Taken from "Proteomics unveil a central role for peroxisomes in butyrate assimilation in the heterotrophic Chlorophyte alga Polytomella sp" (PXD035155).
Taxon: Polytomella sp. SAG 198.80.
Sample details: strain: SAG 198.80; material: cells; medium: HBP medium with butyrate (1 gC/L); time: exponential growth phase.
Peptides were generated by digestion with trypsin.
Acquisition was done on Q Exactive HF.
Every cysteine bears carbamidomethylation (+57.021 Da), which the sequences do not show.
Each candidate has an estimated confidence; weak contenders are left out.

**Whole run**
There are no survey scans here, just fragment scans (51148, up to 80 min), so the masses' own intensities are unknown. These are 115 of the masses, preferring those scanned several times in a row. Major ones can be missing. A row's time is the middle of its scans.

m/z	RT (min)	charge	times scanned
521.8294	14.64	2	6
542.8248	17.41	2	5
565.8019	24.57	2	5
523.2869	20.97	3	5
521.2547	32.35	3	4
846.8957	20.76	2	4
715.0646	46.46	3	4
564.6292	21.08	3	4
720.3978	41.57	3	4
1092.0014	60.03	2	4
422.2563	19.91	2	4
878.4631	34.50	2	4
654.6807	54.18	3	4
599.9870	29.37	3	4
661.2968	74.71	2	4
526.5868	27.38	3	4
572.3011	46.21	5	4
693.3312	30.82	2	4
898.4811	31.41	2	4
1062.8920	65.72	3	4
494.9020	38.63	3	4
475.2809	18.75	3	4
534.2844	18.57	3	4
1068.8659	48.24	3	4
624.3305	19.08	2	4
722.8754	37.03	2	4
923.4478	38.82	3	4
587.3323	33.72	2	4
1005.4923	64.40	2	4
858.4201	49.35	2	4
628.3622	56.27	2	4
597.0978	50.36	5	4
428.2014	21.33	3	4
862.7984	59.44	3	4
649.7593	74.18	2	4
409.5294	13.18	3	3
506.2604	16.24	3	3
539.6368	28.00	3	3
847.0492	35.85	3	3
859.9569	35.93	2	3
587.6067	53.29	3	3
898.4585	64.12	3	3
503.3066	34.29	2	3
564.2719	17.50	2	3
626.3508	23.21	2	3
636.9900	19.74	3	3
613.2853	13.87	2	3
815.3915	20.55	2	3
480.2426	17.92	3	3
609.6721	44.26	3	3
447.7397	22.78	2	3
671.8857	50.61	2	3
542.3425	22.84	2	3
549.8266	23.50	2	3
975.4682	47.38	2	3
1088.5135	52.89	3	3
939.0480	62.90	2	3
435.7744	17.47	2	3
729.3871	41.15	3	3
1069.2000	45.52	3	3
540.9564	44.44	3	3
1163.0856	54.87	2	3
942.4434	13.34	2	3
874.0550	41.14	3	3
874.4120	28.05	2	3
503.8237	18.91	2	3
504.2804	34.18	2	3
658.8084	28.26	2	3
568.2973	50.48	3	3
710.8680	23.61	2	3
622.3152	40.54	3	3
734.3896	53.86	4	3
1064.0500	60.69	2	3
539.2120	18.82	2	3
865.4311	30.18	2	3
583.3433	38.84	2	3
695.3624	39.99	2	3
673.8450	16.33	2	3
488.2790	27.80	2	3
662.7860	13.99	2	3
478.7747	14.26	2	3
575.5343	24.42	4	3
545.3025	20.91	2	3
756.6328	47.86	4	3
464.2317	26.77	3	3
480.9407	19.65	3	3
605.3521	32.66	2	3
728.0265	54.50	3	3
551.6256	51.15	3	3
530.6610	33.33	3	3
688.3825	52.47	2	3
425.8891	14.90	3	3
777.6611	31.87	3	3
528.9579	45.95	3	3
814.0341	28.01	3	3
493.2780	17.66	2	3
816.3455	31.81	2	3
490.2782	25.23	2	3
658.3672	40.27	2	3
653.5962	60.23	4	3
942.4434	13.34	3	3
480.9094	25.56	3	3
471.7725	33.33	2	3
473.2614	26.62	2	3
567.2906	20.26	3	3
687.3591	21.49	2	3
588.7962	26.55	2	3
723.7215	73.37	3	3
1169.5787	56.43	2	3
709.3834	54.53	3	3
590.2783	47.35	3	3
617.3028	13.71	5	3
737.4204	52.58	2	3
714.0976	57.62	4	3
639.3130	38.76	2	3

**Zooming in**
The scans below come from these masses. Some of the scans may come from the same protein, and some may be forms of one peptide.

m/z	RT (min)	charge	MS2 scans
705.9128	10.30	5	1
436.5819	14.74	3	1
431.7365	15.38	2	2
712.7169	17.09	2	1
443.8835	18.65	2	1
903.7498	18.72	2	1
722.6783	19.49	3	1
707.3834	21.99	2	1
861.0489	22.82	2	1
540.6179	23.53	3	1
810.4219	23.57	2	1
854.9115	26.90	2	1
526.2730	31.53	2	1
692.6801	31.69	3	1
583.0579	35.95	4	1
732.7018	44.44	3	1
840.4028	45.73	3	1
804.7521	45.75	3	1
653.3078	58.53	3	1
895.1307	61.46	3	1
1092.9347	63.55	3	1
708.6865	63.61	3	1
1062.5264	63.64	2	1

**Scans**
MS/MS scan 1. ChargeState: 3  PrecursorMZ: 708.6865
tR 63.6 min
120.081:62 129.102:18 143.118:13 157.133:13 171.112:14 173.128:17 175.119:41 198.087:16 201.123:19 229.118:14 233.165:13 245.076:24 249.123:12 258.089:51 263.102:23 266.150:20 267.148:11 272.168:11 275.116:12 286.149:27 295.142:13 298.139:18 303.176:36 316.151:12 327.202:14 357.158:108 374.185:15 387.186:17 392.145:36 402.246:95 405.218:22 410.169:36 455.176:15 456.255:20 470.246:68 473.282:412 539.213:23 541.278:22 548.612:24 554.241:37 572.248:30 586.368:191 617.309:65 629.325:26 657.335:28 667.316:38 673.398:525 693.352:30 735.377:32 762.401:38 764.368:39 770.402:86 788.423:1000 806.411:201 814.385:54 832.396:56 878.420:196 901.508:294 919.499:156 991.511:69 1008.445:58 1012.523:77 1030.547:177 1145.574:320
Hits:
1. GSAPCVLFFDELDSIAVQR (confidence 0.99)
Peak annotations: [(120.081, "immonium F"), (143.118, "internal AV-CO"), (171.112, "internal AV"), (173.128, "internal SI-CO"), (175.119, "y1"), (198.087, "b3-H2O"), (201.123, "internal SI"), (229.118, "internal LD"), (245.076, "internal DE"), (258.089, "internal PC"), (263.102, "internal FD"), (286.149, "y2-NH3"), (295.142, "b4-H2O"), (298.139, "internal LDS-H2O"), (303.176, "y2"), (316.151, "internal LDS"), (357.158, "internal PCV"), (387.186, "internal DSIA"), (392.145, "internal FDE"), (402.246, "y3"), (410.169, "internal FFD"), (455.176, "b5-H2O"), (456.255, "y4-NH3"), (473.282, "y4"), (539.213, "internal FFDE"), (554.241, "b6-H2O"), (572.248, "b6"), (586.368, "y5"), (617.309, "internal PCVLF"), (667.316, "b7-H2O"), (673.398, "y6"), (788.423, "y7"), (814.385, "b8-H2O"), (832.396, "b8"), (901.508, "y8"), (1030.547, "y9"), (1145.574, "y10")]

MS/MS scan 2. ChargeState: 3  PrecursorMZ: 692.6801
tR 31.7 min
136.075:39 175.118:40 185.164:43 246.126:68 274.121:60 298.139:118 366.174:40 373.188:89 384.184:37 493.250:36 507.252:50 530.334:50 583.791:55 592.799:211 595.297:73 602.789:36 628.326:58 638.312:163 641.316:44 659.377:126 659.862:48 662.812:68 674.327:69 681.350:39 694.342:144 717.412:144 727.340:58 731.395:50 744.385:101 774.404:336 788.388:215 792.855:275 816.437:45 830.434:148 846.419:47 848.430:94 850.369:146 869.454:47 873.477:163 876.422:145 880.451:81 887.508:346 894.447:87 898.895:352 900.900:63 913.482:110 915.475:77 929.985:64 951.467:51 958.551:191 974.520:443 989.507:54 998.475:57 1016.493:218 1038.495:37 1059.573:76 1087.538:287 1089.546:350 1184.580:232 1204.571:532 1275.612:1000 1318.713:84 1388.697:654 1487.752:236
Hits:
1. DTVCIVLADDTVDENKIR (confidence 0.99)
Peak annotations: [(175.118, "y1"), (246.126, "internal CI-CO"), (274.121, "internal CI"), (298.139, "b3-H2O"), (373.188, "internal VCI"), (530.334, "y4"), (602.789, "y10++"), (638.312, "y11++"), (659.377, "y5"), (744.385, "y13++"), (774.404, "y6"), (873.477, "y7"), (951.467, "b17++"), (974.520, "y8"), (1089.546, "y9"), (1204.571, "y10"), (1275.612, "y11"), (1388.697, "y12"), (1487.752, "y13")]

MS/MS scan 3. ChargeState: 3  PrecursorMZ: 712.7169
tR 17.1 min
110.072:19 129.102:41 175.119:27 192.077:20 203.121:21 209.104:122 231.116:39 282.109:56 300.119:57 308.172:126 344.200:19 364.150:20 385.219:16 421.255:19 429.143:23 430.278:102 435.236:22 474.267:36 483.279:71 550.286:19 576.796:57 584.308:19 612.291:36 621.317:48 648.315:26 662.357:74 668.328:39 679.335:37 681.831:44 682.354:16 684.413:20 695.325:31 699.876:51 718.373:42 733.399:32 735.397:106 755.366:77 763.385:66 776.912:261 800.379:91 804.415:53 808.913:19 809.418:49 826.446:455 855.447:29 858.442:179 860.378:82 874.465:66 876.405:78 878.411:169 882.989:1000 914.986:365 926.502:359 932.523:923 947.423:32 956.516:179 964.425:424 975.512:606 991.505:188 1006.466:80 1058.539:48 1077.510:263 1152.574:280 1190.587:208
Hits:
1. AHVIVM(+15.99)AATNRPNSIDAALR (confidence 0.99)
Peak annotations: [(110.072, "immonium H"), (175.119, "y1"), (209.104, "b2"), (308.172, "b3"), (421.255, "b4"), (430.278, "y4"), (699.876, "y13++"), (735.397, "y14++"), (776.912, "y15-CH4SO++"), (808.913, "y15++"), (826.446, "y16-CH4SO++"), (858.442, "y16++"), (882.989, "y17-CH4SO++"), (914.986, "y17++"), (956.516, "y9")]

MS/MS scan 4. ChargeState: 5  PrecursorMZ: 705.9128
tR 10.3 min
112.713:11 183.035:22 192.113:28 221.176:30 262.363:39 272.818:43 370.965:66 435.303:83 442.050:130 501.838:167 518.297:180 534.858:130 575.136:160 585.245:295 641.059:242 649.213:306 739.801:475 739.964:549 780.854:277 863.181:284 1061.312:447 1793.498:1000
Hits: no peptide assigned

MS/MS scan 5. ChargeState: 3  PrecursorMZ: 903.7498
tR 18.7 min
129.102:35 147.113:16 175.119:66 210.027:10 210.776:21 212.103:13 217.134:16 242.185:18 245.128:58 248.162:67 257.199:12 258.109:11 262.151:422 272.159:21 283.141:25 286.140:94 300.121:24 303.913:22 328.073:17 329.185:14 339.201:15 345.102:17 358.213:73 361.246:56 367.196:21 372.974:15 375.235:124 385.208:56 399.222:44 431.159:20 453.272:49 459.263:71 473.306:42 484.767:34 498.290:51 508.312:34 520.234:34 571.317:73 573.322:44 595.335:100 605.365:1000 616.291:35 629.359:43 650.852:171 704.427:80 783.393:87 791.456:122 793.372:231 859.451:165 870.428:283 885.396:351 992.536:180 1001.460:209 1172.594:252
Hits:
1. KKAENPDSMQEDDNDSNSVPFITK (confidence 0.99)
Peak annotations: [(129.102, "b2++"), (147.113, "y1"), (212.103, "internal NP"), (217.134, "internal PF-CO"), (245.128, "internal PF"), (248.162, "y2"), (257.199, "b2"), (258.109, "internal QE"), (300.121, "internal PDS"), (345.102, "internal DDN"), (358.213, "internal PFI"), (361.246, "y3"), (431.159, "internal PDSM"), (508.312, "y4"), (571.317, "b5"), (605.365, "y5"), (704.427, "y6"), (783.393, "b7"), (791.456, "y7"), (870.428, "b8"), (992.536, "y9"), (1001.460, "b9")]

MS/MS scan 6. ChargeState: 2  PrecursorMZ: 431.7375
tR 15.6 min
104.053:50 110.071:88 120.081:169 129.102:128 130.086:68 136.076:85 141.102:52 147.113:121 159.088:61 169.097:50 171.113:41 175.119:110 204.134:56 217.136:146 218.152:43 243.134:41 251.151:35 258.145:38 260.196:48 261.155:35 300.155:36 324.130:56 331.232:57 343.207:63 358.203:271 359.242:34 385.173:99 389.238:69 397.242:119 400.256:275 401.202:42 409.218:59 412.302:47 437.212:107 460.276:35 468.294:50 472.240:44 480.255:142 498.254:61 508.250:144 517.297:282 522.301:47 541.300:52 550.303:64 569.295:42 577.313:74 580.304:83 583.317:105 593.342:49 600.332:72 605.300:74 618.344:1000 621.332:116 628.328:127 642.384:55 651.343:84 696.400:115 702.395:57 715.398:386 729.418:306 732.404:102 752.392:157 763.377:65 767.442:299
Hits:
1. FPTGELAK (confidence 0.99)
Peak annotations: [(120.081, "immonium F"), (129.102, "y1-H2O"), (130.086, "y1-NH3"), (147.113, "y1"), (217.136, "a2"), (218.152, "y2"), (300.155, "internal GEL"), (331.232, "y3"), (358.203, "y7++"), (385.173, "internal PTGE"), (401.202, "internal TGEL"), (460.276, "y4"), (498.254, "internal PTGEL"), (517.297, "y5"), (569.295, "internal PTGELA"), (600.332, "y6-H2O"), (618.344, "y6"), (715.398, "y7")]

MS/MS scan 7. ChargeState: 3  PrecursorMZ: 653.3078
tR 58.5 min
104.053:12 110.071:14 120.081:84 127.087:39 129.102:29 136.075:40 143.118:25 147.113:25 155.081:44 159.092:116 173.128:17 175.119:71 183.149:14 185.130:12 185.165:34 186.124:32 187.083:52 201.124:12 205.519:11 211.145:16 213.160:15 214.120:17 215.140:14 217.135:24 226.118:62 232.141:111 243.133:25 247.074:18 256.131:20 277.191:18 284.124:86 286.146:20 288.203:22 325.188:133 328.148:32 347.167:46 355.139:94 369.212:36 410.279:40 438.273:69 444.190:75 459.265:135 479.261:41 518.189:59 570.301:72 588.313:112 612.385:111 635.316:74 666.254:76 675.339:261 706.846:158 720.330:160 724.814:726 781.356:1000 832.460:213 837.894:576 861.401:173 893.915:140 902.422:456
Hits:
1. GPELLTMWFGESEANVR plus a sodium ion in place of a proton (+21.982 Da), site not determined (confidence 0.90)
Peak annotations: [(104.053, "immonium M"), (120.081, "immonium F"), (127.087, "a2"), (155.081, "b2"), (159.092, "immonium W"), (175.119, "y1"), (186.124, "internal NV-CO"), (214.120, "internal NV"), (215.140, "internal LT"), (243.133, "internal EL"), (256.131, "a3"), (284.124, "b3"), (286.146, "y5-NH3++"), (459.265, "y4"), (570.301, "y5-H2O"), (588.313, "y5"), (675.339, "y6"), (724.814, "y12++"), (781.356, "y13++"), (837.894, "y14++"), (893.915, "y15-NH3++"), (902.422, "y15++")]

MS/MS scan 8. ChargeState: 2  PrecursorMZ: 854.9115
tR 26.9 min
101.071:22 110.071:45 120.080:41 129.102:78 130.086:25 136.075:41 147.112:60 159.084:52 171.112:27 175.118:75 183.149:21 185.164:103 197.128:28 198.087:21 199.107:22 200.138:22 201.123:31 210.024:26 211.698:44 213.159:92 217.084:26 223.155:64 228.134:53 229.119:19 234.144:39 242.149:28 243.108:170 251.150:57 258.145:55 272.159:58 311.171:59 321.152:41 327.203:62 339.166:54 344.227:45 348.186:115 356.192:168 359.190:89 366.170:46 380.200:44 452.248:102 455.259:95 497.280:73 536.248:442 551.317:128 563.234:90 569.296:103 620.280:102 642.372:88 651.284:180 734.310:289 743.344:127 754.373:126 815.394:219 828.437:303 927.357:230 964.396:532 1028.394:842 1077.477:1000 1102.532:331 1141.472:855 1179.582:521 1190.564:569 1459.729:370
Hits:
1. VLNQLLTEM(+15.99)DGMNSK (confidence 0.99)
Peak annotations: [(101.071, "immonium Q"), (129.102, "y1-H2O"), (130.086, "y1-NH3"), (147.112, "y1"), (185.164, "a2"), (213.159, "b2"), (234.144, "y2"), (327.203, "b3"), (348.186, "y3"), (356.192, "internal LNQ"), (455.259, "b4"), (536.248, "y5"), (551.317, "b5-NH3"), (651.284, "y6"), (734.310, "y7-CH4SO"), (927.357, "y8"), (964.396, "y9-CH4SO"), (1028.394, "y9"), (1077.477, "y10-CH4SO"), (1141.472, "y10"), (1190.564, "y11-CH4SO")]

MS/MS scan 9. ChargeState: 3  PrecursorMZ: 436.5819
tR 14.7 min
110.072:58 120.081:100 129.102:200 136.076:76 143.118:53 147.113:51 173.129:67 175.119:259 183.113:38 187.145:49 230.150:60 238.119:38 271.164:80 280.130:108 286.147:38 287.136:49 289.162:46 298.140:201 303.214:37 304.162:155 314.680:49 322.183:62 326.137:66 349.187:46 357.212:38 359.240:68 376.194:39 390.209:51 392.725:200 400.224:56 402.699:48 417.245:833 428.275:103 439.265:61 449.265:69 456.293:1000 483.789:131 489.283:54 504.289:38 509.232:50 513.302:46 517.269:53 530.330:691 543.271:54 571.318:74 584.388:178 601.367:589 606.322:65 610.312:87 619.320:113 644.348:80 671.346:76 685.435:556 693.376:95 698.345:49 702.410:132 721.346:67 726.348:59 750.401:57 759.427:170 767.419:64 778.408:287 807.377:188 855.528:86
Hits:
1. KKDFSTAILER (confidence 0.99)
Peak annotations: [(120.081, "immonium F"), (129.102, "b2++"), (175.119, "y1"), (286.147, "y2-H2O"), (287.136, "y2-NH3"), (304.162, "y2"), (400.224, "y3-NH3"), (417.245, "y3"), (513.302, "y4-NH3"), (517.269, "y9-H2O++"), (530.330, "y4"), (601.367, "y5"), (606.322, "b5"), (702.410, "y6"), (778.408, "b7")]

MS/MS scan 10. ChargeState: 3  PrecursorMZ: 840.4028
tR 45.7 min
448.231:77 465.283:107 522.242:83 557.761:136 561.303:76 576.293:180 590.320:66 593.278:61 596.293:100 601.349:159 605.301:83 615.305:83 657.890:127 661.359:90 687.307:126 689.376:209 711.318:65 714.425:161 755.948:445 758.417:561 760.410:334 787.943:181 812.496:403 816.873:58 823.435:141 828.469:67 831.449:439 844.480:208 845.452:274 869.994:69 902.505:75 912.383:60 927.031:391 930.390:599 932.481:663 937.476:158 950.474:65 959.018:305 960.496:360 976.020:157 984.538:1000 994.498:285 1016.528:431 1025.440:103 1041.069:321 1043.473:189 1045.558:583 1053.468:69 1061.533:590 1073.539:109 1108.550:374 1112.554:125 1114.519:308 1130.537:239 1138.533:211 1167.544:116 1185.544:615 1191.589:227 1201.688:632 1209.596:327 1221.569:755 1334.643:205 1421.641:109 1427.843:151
Hits:
1. ETHGYVGADLAALCTEAALQCIR (confidence 0.99)
Peak annotations: [(448.231, "y3"), (522.242, "b10++"), (557.761, "b11++"), (576.293, "y4"), (593.278, "b12++"), (687.307, "b6"), (689.376, "y5"), (760.410, "y6"), (831.449, "y7"), (912.383, "b9-H2O"), (930.390, "b9"), (960.496, "y8"), (1043.473, "b10"), (1061.533, "y9"), (1114.519, "b11"), (1167.544, "b12-H2O"), (1185.544, "b12"), (1221.569, "y10"), (1334.643, "y11")]

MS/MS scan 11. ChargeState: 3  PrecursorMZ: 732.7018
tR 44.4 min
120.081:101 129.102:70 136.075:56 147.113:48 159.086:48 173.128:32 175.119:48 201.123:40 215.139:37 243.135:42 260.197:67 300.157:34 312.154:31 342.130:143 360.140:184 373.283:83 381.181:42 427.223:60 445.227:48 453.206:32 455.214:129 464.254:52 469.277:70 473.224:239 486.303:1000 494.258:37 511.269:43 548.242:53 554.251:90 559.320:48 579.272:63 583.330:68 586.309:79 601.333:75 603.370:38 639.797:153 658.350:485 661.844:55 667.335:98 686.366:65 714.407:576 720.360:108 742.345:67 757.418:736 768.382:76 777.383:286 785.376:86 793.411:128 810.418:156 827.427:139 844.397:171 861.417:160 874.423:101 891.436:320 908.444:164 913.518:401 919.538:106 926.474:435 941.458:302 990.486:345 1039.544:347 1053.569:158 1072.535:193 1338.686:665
Hits:
1. AVANETGAFFVVVNGPEIM(+15.99)SK (confidence 0.90)
Peak annotations: [(120.081, "immonium F"), (129.102, "y1-H2O"), (147.113, "y1"), (312.154, "y5++"), (381.181, "y3"), (494.258, "y4"), (586.309, "y11-NH3++"), (720.360, "y6"), (777.383, "y7"), (827.427, "y8-CH4SO"), (844.397, "b9-NH3"), (861.417, "b9"), (891.436, "y8"), (990.486, "y9"), (1072.535, "y10-NH3")]

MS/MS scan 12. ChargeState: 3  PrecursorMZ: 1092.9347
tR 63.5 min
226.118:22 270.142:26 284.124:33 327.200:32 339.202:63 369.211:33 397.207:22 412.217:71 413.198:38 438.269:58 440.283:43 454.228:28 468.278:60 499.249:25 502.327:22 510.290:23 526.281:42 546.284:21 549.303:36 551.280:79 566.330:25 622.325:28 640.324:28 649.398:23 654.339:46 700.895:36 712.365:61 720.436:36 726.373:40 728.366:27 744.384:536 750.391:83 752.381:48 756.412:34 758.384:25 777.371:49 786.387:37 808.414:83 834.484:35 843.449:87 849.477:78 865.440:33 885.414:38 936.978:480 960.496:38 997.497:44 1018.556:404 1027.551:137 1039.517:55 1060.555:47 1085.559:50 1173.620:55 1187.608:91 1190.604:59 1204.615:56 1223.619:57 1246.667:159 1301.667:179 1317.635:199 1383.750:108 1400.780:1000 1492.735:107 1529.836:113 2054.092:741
Hits:
1. STVSPSVQPQIVPSEVLQPLNEINAFLNKK (confidence 0.60)
Peak annotations: [(226.118, "internal QP"), (270.142, "b3-H2O"), (339.202, "internal PQI"), (412.217, "internal PSVQ"), (413.198, "internal VPSE"), (438.269, "internal PQIV"), (454.228, "b5-H2O"), (502.327, "y4"), (526.281, "internal PSEVL"), (640.324, "b7-H2O"), (649.398, "y5"), (654.339, "internal PSEVLQ"), (700.895, "y12++"), (720.436, "y6"), (756.412, "y13-NH3++"), (786.387, "b8"), (834.484, "y7"), (865.440, "b9-H2O"), (1018.556, "y18-H2O++"), (1027.551, "y18++"), (1173.620, "y10-NH3"), (1383.750, "y12-NH3"), (1400.780, "y12"), (2054.092, "y18")]

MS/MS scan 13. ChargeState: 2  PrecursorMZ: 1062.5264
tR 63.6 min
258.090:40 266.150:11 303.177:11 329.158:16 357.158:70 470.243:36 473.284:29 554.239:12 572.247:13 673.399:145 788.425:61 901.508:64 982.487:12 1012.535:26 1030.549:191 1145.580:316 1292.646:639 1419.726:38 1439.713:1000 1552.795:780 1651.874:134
Same neutral mass as scan 1, at another charge and at about the same time. Recurring here: scan 1's b6, y2, y4, y6, y7, y8, y9 and y10.
Hits:
1. GSAPCVLFFDELDSIAVQR (confidence 0.99)
Peak annotations: [(258.090, "internal PC"), (303.177, "y2"), (357.158, "internal PCV"), (470.243, "internal PCVL"), (473.284, "y4"), (554.239, "b6-H2O"), (572.247, "b6"), (673.399, "y6"), (788.425, "y7"), (901.508, "y8"), (1012.535, "y9-H2O"), (1030.549, "y9"), (1145.580, "y10"), (1292.646, "y11"), (1439.713, "y12"), (1552.795, "y13"), (1651.874, "y14")]

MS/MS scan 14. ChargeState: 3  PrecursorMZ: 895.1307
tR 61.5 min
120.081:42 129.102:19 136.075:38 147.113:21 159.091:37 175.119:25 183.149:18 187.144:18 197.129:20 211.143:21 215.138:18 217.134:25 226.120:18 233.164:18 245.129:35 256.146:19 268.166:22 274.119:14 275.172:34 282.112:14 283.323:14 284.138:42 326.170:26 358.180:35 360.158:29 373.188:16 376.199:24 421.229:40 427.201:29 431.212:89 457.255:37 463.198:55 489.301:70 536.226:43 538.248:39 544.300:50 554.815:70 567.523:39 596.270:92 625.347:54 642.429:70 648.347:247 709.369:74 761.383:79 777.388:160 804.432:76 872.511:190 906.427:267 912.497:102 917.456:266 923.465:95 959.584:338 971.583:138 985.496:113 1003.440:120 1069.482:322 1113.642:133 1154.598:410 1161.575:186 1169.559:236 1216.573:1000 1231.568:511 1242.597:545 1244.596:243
Hits:
1. ELPPRDYLVALTVFYEEPTGAFR (confidence 0.65)
Peak annotations: [(120.081, "immonium F"), (136.075, "immonium Y"), (175.119, "y1"), (215.138, "a2"), (376.199, "y3-NH3"), (625.347, "b11-H2O++"), (648.347, "y6"), (777.388, "y7"), (906.427, "y8"), (1069.482, "y9"), (1154.598, "b10"), (1216.573, "y10")]

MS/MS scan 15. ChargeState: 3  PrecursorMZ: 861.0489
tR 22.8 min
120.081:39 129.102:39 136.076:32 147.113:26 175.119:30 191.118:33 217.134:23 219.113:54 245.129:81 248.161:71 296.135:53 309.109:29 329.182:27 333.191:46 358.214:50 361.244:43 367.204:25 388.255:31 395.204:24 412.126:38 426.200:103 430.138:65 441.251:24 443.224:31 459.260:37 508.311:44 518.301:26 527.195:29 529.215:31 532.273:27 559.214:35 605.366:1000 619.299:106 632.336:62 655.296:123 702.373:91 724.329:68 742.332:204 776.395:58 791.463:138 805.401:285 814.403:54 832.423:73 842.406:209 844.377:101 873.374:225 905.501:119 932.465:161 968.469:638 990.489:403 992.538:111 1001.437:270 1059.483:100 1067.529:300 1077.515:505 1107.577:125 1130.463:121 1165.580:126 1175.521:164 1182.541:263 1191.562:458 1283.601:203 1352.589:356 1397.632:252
Compared with scan 5, this peptide measures about 128.10 Da lighter. Shared peaks include that scan's y1, y2, y3, y4, y5, y7 and y9. Shifted by that mass: that scan's b5 to 443.224 (b4 here), b7 to 655.296 (b6 here), b8 to 742.332 (b7 here), b9 to 873.374 (b8 here).
Hits:
1. KAENPDSMQEDDNDSNSVPFITK (confidence 0.99)
Peak annotations: [(120.081, "immonium F"), (129.102, "y1-H2O"), (147.113, "y1"), (248.161, "y2"), (329.182, "b3"), (358.214, "internal PFI"), (361.244, "y3"), (426.200, "b4-NH3"), (443.224, "b4"), (459.260, "internal PFIT"), (508.311, "y4"), (559.214, "internal PDSMQ"), (605.366, "y5"), (655.296, "b6"), (724.329, "b7-H2O"), (742.332, "b7"), (791.463, "y7"), (873.374, "b8"), (905.501, "y8"), (992.538, "y9"), (1001.437, "b9"), (1107.577, "y10"), (1130.463, "b10")]

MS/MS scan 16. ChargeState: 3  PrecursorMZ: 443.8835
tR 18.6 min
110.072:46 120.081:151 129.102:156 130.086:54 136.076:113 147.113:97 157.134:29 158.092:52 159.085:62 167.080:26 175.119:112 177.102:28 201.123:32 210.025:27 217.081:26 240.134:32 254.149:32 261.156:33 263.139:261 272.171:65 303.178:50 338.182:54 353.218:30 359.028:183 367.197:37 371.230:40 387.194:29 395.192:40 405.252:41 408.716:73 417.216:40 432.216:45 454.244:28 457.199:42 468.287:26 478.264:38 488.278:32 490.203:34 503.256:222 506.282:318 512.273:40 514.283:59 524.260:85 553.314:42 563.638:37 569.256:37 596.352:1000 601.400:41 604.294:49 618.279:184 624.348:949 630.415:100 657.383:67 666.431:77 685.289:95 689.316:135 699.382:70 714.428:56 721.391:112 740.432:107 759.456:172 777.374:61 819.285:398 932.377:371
Hits:
1. NVQDAIADAEQR (confidence 0.90)
Peak annotations: [(158.092, "y1-NH3"), (175.119, "y1"), (303.178, "y2"), (432.216, "y3"), (457.199, "b4"), (503.256, "y4"), (618.279, "y5"), (689.316, "y6")]

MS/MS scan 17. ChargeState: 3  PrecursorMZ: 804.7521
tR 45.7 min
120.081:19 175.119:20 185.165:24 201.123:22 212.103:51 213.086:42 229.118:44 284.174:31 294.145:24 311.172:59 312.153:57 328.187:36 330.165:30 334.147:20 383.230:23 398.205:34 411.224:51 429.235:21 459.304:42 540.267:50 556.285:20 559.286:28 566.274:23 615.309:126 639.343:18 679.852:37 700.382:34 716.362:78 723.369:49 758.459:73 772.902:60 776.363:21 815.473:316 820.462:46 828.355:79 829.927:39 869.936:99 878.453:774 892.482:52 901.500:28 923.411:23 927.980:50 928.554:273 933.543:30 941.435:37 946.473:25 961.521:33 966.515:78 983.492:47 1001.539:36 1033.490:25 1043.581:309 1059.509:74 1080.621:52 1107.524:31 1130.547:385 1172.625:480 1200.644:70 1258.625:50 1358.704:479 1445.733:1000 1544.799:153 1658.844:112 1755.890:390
Hits:
1. ETVVEVPNVSWEDIGGLEGVKR (confidence 0.99)
Peak annotations: [(175.119, "y1"), (201.123, "internal TV"), (212.103, "internal PN"), (213.086, "b2-H2O"), (229.118, "internal VE"), (311.172, "internal VPN"), (312.153, "b3-H2O"), (328.187, "internal VVE"), (330.165, "b3"), (398.205, "internal PNVS"), (411.224, "b4-H2O"), (429.235, "b4"), (459.304, "y4"), (540.267, "b5-H2O"), (679.852, "y12++"), (723.369, "y13++"), (758.459, "y7"), (772.902, "y14++"), (815.473, "y8"), (829.927, "y15++"), (869.936, "y16-NH3++"), (878.453, "y16++"), (927.980, "y17++"), (928.554, "y9"), (983.492, "y18-H2O++"), (1043.581, "y10"), (1172.625, "y11"), (1358.704, "y12"), (1445.733, "y13"), (1544.799, "y14"), (1658.844, "y15"), (1755.890, "y16")]

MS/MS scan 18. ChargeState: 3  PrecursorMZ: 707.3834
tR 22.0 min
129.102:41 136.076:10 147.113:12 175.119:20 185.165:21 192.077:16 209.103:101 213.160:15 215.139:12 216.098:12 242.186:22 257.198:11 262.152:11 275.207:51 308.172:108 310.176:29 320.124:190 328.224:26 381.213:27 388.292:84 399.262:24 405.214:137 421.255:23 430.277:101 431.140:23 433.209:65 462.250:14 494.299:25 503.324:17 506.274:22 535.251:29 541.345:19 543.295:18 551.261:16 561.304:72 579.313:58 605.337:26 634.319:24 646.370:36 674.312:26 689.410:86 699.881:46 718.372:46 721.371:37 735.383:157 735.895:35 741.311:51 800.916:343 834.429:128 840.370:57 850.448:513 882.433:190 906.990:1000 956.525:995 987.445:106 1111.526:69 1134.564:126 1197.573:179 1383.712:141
Relative to scan 3, this peptide measures about 16.00 Da lighter. The peaks in common include scan 3's b2, b3, b4, y1, y4, y9 and y13++. Moved by the same mass, divided by the ion's charge: that scan's y15++ to 800.916, y16++ to 850.448, y17++ to 906.990.
Hits:
1. AHVIVMAATNRPNSIDAALR (confidence 0.90)
Peak annotations: [(175.119, "y1"), (185.165, "internal VI-CO"), (209.103, "b2"), (213.160, "internal VI"), (216.098, "internal TN"), (308.172, "b3"), (421.255, "b4"), (430.277, "y4"), (699.881, "y13++"), (800.916, "y15++"), (850.448, "y16++"), (906.990, "y17++"), (956.525, "y9")]

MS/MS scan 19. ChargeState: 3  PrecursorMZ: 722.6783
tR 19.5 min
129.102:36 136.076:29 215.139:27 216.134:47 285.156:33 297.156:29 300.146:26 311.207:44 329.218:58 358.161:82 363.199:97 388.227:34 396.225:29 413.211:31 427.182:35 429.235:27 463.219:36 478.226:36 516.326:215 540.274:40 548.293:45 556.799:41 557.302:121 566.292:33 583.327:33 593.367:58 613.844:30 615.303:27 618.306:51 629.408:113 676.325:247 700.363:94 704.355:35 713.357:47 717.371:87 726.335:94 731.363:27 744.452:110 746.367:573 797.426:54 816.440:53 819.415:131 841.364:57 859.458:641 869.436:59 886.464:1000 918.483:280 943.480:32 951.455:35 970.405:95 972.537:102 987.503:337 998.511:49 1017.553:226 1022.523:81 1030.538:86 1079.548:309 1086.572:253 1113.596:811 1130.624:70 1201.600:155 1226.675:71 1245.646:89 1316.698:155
Hits:
1. EDEEKLDEVGYDDIGGVRK (confidence 0.90)
Peak annotations: [(129.102, "y1-H2O"), (136.076, "immonium Y"), (358.161, "internal LDE"), (516.326, "y5"), (540.274, "y10++"), (629.408, "y6"), (726.335, "b6-H2O"), (841.364, "b7-H2O"), (859.458, "y8"), (970.405, "b8-H2O"), (1022.523, "y9"), (1079.548, "y10")]

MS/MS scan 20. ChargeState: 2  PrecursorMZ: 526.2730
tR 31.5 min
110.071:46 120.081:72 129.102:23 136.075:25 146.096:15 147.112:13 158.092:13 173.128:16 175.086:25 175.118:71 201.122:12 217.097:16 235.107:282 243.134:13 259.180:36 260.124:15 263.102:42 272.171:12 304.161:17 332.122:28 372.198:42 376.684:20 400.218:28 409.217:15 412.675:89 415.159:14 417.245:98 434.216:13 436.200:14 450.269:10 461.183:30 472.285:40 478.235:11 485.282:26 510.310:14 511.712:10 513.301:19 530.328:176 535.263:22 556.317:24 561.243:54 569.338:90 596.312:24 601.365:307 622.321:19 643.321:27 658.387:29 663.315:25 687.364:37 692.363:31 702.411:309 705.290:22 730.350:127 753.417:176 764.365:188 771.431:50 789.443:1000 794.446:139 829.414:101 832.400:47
Against scan 9, this peptide measures about 256.19 Da lighter. Recurring here: that scan's y1, y2, y3, y4, y5 and y6.
Hits:
1. DFSTAILER (confidence 0.99)
Peak annotations: [(120.081, "immonium F"), (158.092, "y1-NH3"), (175.118, "y1"), (235.107, "a2"), (243.134, "internal LE"), (260.124, "internal STA"), (263.102, "b2"), (304.161, "y2"), (332.122, "b3-H2O"), (400.218, "y3-NH3"), (417.245, "y3"), (513.301, "y4-NH3"), (530.328, "y4"), (601.365, "y5"), (702.411, "y6"), (771.431, "y7-H2O"), (789.443, "y7")]

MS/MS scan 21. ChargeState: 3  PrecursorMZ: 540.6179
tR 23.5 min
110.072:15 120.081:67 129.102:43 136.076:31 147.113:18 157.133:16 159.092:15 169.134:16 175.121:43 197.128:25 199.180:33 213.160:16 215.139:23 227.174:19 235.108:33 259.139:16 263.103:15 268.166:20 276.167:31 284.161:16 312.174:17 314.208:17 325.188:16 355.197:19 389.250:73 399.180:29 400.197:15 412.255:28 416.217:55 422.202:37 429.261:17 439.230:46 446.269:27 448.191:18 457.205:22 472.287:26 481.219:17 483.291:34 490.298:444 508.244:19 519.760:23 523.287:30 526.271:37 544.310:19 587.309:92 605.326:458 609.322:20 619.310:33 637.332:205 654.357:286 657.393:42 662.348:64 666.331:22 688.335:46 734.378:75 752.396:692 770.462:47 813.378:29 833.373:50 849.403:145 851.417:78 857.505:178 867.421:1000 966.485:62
Hits:
1. KSPVAGNVDFDTLTR (confidence 0.99)
Peak annotations: [(120.081, "immonium F"), (169.134, "internal PV-CO"), (175.121, "y1"), (197.128, "internal PV"), (215.139, "internal TL"), (235.108, "internal DF-CO"), (259.139, "y2-NH3"), (263.103, "internal DF"), (268.166, "internal PVA"), (276.167, "y2"), (284.161, "internal SPV"), (325.188, "internal PVAG"), (355.197, "internal SPVA"), (389.250, "y3"), (412.255, "b4"), (439.230, "internal PVAGN"), (472.287, "y4-H2O"), (483.291, "b5"), (490.298, "y4"), (523.287, "b6-NH3"), (587.309, "y5-H2O"), (605.326, "y5"), (637.332, "b7-NH3"), (654.357, "b7"), (734.378, "y6-H2O"), (752.396, "y6"), (849.403, "y7-H2O"), (867.421, "y7"), (966.485, "y8")]

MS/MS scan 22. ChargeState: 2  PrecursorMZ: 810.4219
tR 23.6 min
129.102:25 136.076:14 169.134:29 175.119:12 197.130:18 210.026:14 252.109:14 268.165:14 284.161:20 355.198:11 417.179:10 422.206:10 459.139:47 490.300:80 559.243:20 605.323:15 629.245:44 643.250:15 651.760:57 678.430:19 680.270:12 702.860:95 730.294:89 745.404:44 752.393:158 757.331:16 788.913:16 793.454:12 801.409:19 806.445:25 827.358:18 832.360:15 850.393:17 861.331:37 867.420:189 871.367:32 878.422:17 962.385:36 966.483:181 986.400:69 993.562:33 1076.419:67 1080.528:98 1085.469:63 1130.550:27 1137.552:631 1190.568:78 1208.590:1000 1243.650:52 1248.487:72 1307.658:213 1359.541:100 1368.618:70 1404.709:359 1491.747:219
Same neutral mass as scan 21, in a different charge state and at about the same time. Shared peaks include scan 21's y1, y4, y5, y6, y7 and y8.
Hits:
1. KSPVAGNVDFDTLTR (confidence 0.99)
Peak annotations: [(169.134, "internal PV-CO"), (175.119, "y1"), (197.130, "internal PV"), (268.165, "internal PVA"), (284.161, "internal SPV"), (355.198, "internal SPVA"), (490.300, "y4"), (605.323, "y5"), (702.860, "y13++"), (752.393, "y6"), (850.393, "y7-NH3"), (867.420, "y7"), (966.483, "y8"), (1080.528, "y9"), (1130.550, "b11"), (1137.552, "y10"), (1190.568, "y11-H2O"), (1208.590, "y11"), (1307.658, "y12"), (1404.709, "y13"), (1491.747, "y14")]

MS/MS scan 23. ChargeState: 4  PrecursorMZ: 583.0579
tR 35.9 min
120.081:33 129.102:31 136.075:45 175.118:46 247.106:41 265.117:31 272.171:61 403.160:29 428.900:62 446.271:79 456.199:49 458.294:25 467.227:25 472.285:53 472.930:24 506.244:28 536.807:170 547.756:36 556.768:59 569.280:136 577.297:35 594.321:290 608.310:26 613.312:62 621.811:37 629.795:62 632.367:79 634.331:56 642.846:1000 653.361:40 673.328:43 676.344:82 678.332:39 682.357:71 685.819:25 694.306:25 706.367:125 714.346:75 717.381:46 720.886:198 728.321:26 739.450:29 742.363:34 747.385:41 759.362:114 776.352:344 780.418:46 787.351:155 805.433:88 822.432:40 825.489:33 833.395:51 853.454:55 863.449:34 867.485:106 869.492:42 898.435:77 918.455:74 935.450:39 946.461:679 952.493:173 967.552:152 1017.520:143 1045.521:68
Hits:
1. FDREIDIGVPDETGRLEVLR (confidence 0.90)
Peak annotations: [(120.081, "immonium F"), (175.118, "y1"), (428.900, "y11+++"), (472.285, "y8++"), (536.807, "y9++"), (594.321, "y10++"), (634.331, "y11-NH3++"), (642.846, "y11++"), (720.886, "y13++"), (776.352, "b6"), (825.489, "y7-NH3"), (946.461, "b8"), (1045.521, "b9")]

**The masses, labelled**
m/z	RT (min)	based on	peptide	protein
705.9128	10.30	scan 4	not assigned	-
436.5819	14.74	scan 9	KKDFSTAILER	Cell division cycle protein 48 (A0A6U0V8L6)
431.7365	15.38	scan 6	FPTGELAK	Translocon-associated protein subunit alpha (A0A7S0YXF5)
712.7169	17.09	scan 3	AHVIVM(+15.99)AATNRPNSIDAALR	Cell division cycle protein 48 (A0A6U0V8L6)
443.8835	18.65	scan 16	NVQDAIADAEQR	KRT2 of Homo sapiens (or a close relative), a contaminant
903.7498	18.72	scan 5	KKAENPDSMQEDDNDSNSVPFITK	Cell division cycle protein 48 (A0A6U0V8L6)
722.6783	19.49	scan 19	EDEEKLDEVGYDDIGGVRK	Cell division cycle protein 48 (A0A6U0V8L6)
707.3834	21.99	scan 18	AHVIVMAATNRPNSIDAALR	Cell division cycle protein 48 (A0A6U0V8L6)
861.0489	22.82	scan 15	KAENPDSMQEDDNDSNSVPFITK	Cell division cycle protein 48 (A0A6U0V8L6)
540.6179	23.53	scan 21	KSPVAGNVDFDTLTR	Cell division cycle protein 48 (A0A6U0V8L6)
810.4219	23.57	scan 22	KSPVAGNVDFDTLTR	Cell division cycle protein 48 (A0A6U0V8L6)
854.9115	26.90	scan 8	VLNQLLTEM(+15.99)DGMNSK	Cell division cycle protein 48 (A0A6U0V8L6)
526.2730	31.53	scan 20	DFSTAILER	Cell division cycle protein 48 (A0A6U0V8L6)
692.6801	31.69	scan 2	DTVCIVLADDTVDENKIR	Cell division cycle protein 48 (A0A6U0V8L6)
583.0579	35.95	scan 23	FDREIDIGVPDETGRLEVLR	Cell division cycle protein 48 (A0A6U0V8L6)
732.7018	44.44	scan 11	AVANETGAFFVVVNGPEIM(+15.99)SK	Cell division cycle protein 48 (A0A6U0V8L6)
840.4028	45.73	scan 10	ETHGYVGADLAALCTEAALQCIR	Cell division cycle protein 48 (A0A6U0V8L6)
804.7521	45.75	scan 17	ETVVEVPNVSWEDIGGLEGVKR	Cell division cycle protein 48 (A0A6U0V8L6)
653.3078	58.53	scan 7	GPELLTMWFGESEANVR with a sodium ion in place of a proton (+21.982 Da) (unlocalised)	Cell division cycle protein 48 (A0A6U0V8L6)
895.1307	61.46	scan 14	ELPPRDYLVALTVFYEEPTGAFR (uncertain)	Translocon-associated protein subunit alpha (A0A7S0YXF5), if the peptide is right
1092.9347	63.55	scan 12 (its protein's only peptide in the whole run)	STVSPSVQPQIVPSEVLQPLNEINAFLNKK (uncertain)	Large ribosomal subunit protein bL25 beta domain-containing protein (A0A7S0UMH9), if the peptide is right (rests on one peptide)
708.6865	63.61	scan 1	GSAPCVLFFDELDSIAVQR	Cell division cycle protein 48 (A0A6U0V8L6)
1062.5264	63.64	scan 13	GSAPCVLFFDELDSIAVQR	Cell division cycle protein 48 (A0A6U0V8L6)

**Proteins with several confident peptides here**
- Scans 1, 2, 3, 5, 7, 8, 9, 10, 11, 13, 15, 17, 18, 19, 20, 21, 22 and 23: 15 peptides of Cell division cycle protein 48 (PPAR00522_LOCUS7391, A0A6U0V8L6, Polytomella parva). These scans cover residues 12-22, 69-86, 195-213, 259-279, 341-360, 365-384, 404-426, 468-489, 546-562, 570-588, 602-616, 665-679 and 714-737 of its 827 residues.